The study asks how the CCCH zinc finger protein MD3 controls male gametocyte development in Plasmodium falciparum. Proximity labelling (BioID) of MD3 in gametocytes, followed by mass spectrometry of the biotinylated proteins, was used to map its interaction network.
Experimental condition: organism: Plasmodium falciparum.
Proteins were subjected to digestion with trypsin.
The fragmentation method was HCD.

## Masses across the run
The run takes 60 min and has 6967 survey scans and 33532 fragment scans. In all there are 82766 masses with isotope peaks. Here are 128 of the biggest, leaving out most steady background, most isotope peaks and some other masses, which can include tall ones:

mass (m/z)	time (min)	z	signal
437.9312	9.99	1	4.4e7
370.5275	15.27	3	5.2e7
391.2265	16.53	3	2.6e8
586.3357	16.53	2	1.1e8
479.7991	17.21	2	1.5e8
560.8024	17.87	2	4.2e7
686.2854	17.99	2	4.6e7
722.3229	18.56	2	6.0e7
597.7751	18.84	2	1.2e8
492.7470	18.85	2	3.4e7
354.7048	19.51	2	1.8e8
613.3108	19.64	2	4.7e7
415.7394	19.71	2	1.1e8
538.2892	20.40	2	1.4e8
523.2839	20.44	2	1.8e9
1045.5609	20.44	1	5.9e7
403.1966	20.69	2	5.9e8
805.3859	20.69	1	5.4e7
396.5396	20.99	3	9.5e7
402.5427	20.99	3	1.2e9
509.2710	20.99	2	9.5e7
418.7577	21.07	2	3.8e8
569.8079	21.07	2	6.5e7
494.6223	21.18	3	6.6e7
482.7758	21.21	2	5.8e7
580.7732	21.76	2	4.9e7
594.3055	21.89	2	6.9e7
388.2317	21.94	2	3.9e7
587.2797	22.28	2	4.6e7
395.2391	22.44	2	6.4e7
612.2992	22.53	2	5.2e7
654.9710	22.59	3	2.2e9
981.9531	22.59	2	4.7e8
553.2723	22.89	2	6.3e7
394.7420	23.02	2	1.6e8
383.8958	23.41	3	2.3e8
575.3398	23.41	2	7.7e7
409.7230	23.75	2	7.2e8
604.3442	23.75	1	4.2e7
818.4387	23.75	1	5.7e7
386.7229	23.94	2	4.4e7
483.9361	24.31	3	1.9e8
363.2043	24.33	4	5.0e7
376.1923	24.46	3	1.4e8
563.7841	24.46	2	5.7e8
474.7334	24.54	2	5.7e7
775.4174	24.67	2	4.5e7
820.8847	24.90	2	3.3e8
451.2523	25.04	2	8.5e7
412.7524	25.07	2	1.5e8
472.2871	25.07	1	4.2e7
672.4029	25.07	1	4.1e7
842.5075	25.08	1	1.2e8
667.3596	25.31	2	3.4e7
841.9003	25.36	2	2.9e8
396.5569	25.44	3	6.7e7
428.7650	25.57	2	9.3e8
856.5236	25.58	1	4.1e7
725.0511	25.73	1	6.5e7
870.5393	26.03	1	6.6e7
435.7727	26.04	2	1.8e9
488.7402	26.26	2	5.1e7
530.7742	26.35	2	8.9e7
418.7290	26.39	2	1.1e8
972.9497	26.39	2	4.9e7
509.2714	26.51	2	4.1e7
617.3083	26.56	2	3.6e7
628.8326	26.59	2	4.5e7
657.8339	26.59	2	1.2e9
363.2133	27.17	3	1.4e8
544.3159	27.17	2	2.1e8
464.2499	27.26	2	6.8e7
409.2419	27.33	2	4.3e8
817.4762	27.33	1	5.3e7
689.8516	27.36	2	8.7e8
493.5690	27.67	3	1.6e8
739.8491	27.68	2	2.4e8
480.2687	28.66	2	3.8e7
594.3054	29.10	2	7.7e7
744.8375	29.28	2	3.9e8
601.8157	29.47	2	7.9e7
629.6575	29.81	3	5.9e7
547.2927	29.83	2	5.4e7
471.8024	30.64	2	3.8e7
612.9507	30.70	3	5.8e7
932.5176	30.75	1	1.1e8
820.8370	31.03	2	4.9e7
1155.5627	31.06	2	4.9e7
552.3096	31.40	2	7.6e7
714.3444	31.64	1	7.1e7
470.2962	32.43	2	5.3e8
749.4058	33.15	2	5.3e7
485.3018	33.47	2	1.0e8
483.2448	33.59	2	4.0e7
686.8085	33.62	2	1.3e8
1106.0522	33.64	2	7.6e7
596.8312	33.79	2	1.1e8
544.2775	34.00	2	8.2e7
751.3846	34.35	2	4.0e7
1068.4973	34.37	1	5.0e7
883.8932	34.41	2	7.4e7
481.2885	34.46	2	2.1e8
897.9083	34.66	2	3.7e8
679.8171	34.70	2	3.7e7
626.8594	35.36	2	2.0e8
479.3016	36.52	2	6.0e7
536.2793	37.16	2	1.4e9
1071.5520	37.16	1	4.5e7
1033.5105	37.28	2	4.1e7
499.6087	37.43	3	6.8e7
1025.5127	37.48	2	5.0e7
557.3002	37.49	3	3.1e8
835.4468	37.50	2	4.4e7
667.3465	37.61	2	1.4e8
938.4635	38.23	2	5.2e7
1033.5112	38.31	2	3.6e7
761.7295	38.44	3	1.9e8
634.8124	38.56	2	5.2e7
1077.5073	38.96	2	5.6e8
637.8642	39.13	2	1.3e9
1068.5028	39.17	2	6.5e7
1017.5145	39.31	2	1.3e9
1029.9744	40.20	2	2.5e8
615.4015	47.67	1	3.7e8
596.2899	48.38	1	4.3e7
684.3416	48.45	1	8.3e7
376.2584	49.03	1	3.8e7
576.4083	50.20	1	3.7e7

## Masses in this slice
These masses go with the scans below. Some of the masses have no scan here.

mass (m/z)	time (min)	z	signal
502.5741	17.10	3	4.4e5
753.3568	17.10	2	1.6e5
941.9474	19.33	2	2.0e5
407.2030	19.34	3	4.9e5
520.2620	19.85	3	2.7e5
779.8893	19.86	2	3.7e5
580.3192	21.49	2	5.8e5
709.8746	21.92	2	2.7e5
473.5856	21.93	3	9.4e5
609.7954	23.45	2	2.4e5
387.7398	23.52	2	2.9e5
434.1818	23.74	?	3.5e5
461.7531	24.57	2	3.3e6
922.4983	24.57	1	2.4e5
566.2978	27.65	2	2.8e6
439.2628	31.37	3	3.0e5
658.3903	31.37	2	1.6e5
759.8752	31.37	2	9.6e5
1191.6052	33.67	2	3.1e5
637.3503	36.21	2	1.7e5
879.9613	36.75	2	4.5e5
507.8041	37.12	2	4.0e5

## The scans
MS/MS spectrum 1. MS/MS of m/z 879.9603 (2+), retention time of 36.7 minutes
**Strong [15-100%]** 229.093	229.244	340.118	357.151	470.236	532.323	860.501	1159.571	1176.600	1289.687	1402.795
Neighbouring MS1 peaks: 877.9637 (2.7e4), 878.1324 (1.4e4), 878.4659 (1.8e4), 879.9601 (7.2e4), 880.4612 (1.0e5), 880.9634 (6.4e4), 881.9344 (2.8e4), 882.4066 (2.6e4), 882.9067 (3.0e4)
First choice: NNQIINSDINTPFLR 90%
Peak annotations: {"229.093": "b2", "357.151": "b3", "470.236": "b4", "532.323": "y4", "860.501": "y7", "1159.571": "y10-17", "1176.600": "y10", "1289.687": "y11"}

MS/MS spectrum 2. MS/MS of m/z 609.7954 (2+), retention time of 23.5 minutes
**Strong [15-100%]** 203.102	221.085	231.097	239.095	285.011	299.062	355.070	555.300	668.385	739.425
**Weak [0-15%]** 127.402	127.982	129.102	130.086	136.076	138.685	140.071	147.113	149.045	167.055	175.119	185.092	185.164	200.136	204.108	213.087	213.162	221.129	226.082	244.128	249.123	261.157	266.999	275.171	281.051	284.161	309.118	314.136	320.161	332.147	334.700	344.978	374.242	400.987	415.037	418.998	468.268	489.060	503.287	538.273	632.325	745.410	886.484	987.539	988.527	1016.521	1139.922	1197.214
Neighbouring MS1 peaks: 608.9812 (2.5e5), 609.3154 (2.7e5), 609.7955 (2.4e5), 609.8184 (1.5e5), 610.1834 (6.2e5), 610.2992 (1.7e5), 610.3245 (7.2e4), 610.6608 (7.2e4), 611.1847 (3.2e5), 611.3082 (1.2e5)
First choice: ETNELEELNK 99%
Peak annotations: {"129.102": "y1-18", "130.086": "y1-17", "147.113": "y1", "203.102": "a2", "213.087": "b2-18", "231.097": "b2", "244.128": "y2-17", "261.157": "y2", "374.242": "y3", "503.287": "y4", "632.325": "y5", "745.410": "y6"}

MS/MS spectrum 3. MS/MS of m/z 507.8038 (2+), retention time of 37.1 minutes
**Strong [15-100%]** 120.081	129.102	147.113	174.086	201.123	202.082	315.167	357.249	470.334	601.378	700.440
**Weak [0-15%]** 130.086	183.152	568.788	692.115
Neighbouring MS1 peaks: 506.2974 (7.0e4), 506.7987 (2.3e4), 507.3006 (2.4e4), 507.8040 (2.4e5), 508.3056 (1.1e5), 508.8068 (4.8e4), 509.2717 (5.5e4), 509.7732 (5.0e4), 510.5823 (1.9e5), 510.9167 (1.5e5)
First choice: NSLVMIPLK 99%
Peak annotations: {"129.102": "y1-18", "130.086": "y1-17", "147.113": "y1", "174.086": "a2", "201.123": "int SL", "202.082": "b2", "315.167": "b3", "357.249": "y3", "470.334": "y4", "601.378": "y5", "700.440": "y6"}

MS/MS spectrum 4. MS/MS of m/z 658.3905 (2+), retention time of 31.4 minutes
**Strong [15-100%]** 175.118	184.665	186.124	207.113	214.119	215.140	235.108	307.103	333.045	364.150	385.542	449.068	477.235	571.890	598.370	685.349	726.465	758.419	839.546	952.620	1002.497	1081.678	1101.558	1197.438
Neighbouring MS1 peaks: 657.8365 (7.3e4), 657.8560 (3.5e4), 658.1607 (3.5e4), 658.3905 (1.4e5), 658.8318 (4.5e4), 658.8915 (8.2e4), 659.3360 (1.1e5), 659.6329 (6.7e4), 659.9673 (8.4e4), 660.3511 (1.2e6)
First choice: AYEILKNPVLR 99%
Peak annotations: {"175.118": "y1", "207.113": "a2", "235.108": "b2", "364.150": "b3", "477.235": "b4", "598.370": "y5", "726.465": "y6", "839.546": "y7", "952.620": "y8", "1081.678": "y9"}

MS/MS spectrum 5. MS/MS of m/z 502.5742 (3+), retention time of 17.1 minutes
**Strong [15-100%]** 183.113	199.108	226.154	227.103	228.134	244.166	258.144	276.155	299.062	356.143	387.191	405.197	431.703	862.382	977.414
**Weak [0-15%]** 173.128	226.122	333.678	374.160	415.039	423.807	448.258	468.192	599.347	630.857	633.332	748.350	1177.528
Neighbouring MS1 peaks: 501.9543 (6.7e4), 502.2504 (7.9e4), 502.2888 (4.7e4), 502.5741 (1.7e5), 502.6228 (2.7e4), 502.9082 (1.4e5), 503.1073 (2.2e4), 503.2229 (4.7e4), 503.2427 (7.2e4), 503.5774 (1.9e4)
First choice: LNTSLDNDADKGDK 90%
Peak annotations: {"228.134": "b2", "431.703": "y8^2+", "633.332": "y6", "748.350": "y7", "862.382": "y8", "977.414": "y9", "1177.528": "y11"}

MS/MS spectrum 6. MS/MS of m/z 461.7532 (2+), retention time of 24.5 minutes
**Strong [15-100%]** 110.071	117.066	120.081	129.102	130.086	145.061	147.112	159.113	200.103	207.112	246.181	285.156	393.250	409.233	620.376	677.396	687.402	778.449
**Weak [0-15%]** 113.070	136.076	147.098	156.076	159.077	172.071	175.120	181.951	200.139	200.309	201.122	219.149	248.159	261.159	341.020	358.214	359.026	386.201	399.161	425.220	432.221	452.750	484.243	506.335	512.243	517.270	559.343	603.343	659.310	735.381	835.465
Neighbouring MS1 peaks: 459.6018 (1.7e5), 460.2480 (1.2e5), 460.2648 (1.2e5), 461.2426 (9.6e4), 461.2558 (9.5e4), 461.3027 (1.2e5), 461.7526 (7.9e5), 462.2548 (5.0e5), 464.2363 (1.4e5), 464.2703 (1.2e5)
First choice: SGTGNIFVK 99%
Peak annotations: {"117.066": "a2", "120.081": "imm F", "129.102": "y1-18", "130.086": "y1-17", "145.061": "b2", "147.112": "y1", "159.077": "int GT", "172.071": "int GN", "246.181": "y2", "261.159": "int IF", "285.156": "int GNI", "386.201": "int TGNI", "393.250": "y3", "399.161": "b5-18", "409.233": "y8-18^2+", "432.221": "int GNIF", "452.750": "precursor-18^2+", "506.335": "y4", "512.243": "b6-18", "603.343": "y5-17", "620.376": "y5", "659.310": "b7-18", "677.396": "y6", "778.449": "y7", "835.465": "y8"}

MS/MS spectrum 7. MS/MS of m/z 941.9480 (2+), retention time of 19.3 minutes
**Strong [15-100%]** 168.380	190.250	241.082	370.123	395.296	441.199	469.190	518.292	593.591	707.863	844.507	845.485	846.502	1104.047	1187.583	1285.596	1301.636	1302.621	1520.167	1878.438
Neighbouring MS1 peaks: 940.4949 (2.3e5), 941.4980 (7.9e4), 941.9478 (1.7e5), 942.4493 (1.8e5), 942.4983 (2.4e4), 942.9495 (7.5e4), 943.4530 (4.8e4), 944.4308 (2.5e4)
First choice: [Gln->pyro-Glu]-QEEVINNNNNNVENKK 90%
Peak annotations: {"241.082": "b2", "370.123": "b3", "441.199": "a4", "469.190": "b4", "518.292": "y4", "707.863": "y12^2+", "1187.583": "y10", "1301.636": "y11"}

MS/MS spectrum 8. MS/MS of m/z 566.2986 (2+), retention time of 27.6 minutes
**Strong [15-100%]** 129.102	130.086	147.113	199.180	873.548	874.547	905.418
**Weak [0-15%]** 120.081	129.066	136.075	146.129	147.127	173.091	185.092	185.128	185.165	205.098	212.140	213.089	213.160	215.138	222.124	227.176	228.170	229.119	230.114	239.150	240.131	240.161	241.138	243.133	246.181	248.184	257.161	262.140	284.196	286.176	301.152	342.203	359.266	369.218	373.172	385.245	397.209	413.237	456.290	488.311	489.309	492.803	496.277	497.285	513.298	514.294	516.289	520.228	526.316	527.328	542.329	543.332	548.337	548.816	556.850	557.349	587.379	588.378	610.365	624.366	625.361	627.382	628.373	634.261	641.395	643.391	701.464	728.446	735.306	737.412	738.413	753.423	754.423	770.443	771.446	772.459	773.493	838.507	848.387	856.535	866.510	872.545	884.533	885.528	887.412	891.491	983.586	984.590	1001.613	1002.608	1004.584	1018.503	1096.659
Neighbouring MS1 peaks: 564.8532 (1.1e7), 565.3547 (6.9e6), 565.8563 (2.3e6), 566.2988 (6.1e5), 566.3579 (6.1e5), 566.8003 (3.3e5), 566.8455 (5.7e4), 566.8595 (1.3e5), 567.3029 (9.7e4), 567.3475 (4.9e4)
First choice: LLGLTNEEDK 99%
Peak annotations: {"129.102": "y1-18", "130.086": "y1-17", "147.113": "y1", "199.180": "a2", "227.176": "b2", "262.140": "y2", "284.196": "b3", "373.172": "y3-18", "385.245": "int LGLT", "520.228": "y4", "634.261": "y5", "735.306": "y6", "848.387": "y7", "887.412": "y8-18", "905.418": "y8", "1018.503": "y9"}

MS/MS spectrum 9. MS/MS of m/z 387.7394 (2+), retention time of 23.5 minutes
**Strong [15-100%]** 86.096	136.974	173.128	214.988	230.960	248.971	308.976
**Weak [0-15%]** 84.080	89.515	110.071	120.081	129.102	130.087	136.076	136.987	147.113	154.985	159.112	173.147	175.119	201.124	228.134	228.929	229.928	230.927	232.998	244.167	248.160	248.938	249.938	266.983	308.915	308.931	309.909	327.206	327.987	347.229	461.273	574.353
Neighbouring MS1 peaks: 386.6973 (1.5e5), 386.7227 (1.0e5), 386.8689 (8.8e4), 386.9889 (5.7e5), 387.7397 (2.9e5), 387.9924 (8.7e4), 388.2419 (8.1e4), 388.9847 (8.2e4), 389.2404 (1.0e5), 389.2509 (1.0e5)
First choice: SIINVTK 75%; VTIINSK 5%
More than one sequence is compatible with the scan.
Peak annotations (first sequence): {"84.080": "imm K-17", "86.096": "imm L/I", "129.102": "y1-18", "130.087": "y1-17", "147.113": "y1", "173.128": "a2", "201.124": "b2", "248.160": "y2", "347.229": "y3", "461.273": "y4", "574.353": "y5"}

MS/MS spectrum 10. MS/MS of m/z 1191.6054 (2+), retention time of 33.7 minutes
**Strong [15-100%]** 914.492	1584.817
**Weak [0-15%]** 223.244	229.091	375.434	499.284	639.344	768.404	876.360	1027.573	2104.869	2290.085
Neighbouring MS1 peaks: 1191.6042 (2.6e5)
First choice: NNLNNNITDNNIIPSNVQIEK isolated at M+1 55%
Peak annotations: {"229.091": "b2", "499.284": "y4-18", "639.344": "int PSNVQI", "914.492": "y8", "1027.573": "y9", "1584.817": "y14"}

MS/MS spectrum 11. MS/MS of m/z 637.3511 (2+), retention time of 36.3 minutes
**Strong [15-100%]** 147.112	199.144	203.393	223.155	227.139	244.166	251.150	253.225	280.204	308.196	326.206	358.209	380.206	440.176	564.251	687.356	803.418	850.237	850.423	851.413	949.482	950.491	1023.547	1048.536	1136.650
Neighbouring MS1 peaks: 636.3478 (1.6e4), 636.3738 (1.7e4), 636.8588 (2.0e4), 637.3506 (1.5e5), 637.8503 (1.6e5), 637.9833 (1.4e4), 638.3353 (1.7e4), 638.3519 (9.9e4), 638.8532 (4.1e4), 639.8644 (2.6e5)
First choice: HLFEYLLNPK 99%
Peak annotations: {"147.112": "y1", "223.155": "a2", "227.139": "y2-17", "244.166": "y2", "251.150": "b2", "358.209": "y3", "380.206": "b3-18", "803.418": "b6", "1023.547": "y8", "1136.650": "y9"}

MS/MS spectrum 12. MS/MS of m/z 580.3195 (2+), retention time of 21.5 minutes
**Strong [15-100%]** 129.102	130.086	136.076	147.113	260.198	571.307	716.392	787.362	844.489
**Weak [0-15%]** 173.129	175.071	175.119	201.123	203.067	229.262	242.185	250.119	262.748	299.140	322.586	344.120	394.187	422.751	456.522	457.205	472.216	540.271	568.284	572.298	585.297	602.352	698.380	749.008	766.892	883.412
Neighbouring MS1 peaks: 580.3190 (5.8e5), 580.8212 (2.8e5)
First choice: DSIKNNDLLK 99%
Peak annotations: {"129.102": "y1-18", "130.086": "y1-17", "147.113": "y1", "173.129": "int SI-28", "175.071": "a2", "201.123": "int SI", "203.067": "b2", "242.185": "y2-18", "260.198": "y2", "344.120": "int NND", "394.187": "b7^2+", "422.751": "y7^2+", "457.205": "int NNDL", "472.216": "int KNND", "540.271": "b5-18", "571.307": "precursor-18^2+", "602.352": "y5", "698.380": "y6-18", "716.392": "y6", "787.362": "b7", "844.489": "y7", "883.412": "b8-17"}

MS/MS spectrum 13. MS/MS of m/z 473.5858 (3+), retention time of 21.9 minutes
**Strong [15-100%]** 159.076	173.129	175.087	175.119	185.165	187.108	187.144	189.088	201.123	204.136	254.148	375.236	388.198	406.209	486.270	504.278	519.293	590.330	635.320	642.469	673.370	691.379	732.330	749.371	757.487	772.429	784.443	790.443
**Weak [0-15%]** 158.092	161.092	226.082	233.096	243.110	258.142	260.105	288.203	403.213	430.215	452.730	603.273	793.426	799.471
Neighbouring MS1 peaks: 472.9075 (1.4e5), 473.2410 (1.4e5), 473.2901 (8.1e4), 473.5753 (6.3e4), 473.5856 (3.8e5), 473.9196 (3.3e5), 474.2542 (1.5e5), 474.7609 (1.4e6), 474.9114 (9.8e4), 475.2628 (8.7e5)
First choice: VKSLNQNMESLR 99%
Peak annotations: {"158.092": "y1-17", "175.119": "y1", "288.203": "y2", "375.236": "y3", "430.215": "y7-18^2+", "486.270": "y4-18", "504.278": "y4", "635.320": "y5", "732.330": "y6-17", "749.371": "y6", "784.443": "b7"}

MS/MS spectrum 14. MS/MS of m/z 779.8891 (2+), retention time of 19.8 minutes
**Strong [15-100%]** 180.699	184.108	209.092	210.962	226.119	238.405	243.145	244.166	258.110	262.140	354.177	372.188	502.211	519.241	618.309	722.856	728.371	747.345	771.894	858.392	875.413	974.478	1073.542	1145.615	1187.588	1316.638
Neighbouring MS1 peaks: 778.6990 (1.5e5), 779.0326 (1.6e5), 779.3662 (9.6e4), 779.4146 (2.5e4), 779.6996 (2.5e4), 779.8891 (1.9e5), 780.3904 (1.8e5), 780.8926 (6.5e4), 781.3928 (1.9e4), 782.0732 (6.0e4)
First choice: NKENVVQEVQEDK 99%
Peak annotations: {"226.119": "b2-17", "243.145": "b2", "258.110": "int QE", "262.140": "y2", "354.177": "b3-18", "372.188": "b3", "502.211": "y4-17", "519.241": "y4", "618.309": "y5", "747.345": "y6", "858.392": "y7-17", "875.413": "y7", "974.478": "y8", "1073.542": "y9", "1187.588": "y10", "1316.638": "y11"}

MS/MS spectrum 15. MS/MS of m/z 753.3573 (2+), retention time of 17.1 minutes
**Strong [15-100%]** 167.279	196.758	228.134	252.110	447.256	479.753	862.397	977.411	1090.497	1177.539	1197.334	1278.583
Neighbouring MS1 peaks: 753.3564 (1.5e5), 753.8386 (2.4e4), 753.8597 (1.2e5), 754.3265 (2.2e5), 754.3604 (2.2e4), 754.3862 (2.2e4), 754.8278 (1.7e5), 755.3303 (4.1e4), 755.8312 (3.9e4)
The same neutral mass as scan 5, in a different charge state and at about the same time. The peaks in common include scan 5's b2, y8, y9 and y11.
First choice: LNTSLDNDADKGDK 90%
Peak annotations: {"228.134": "b2", "447.256": "y4", "862.397": "y8", "977.411": "y9", "1090.497": "y10", "1177.539": "y11", "1278.583": "y12"}

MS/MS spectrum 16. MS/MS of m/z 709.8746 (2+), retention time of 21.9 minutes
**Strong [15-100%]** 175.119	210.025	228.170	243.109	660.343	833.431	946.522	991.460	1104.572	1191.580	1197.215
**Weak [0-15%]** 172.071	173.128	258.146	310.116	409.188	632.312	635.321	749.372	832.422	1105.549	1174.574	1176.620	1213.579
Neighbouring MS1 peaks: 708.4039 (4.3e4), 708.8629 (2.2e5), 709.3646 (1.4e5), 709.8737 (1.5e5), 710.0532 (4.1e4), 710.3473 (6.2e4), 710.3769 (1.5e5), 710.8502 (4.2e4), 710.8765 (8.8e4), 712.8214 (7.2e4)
Same neutral mass as scan 13, at another charge and at about the same time. The peaks in common include scan 13's y1, y5 and y6.
First choice: VKSLNQNMESLR 99%
Peak annotations: {"175.119": "y1", "228.170": "b2", "243.109": "int NQ", "635.321": "y5", "660.343": "y11^2+", "749.372": "y6", "991.460": "y8", "1191.580": "y10"}

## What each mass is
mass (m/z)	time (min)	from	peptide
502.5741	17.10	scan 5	LNTSLDNDADKGDK
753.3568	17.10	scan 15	LNTSLDNDADKGDK
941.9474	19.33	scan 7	[Gln->pyro-Glu]-QEEVINNNNNNVENKK
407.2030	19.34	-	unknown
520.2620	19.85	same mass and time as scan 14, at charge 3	NKENVVQEVQEDK
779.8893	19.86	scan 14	NKENVVQEVQEDK
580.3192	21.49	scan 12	DSIKNNDLLK
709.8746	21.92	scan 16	VKSLNQNMESLR
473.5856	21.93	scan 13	VKSLNQNMESLR
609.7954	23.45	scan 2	ETNELEELNK
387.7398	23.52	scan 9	SIINVTK (uncertain)
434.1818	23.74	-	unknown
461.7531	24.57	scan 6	SGTGNIFVK
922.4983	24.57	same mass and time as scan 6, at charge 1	SGTGNIFVK
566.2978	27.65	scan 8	LLGLTNEEDK
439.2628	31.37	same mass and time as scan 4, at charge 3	AYEILKNPVLR
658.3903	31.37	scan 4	AYEILKNPVLR
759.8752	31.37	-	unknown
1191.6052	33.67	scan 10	NNLNNNITDNNIIPSNVQIEK isolated at M+1 (uncertain)
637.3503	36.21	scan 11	HLFEYLLNPK
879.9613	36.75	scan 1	NNQIINSDINTPFLR
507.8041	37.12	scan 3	NSLVMIPLK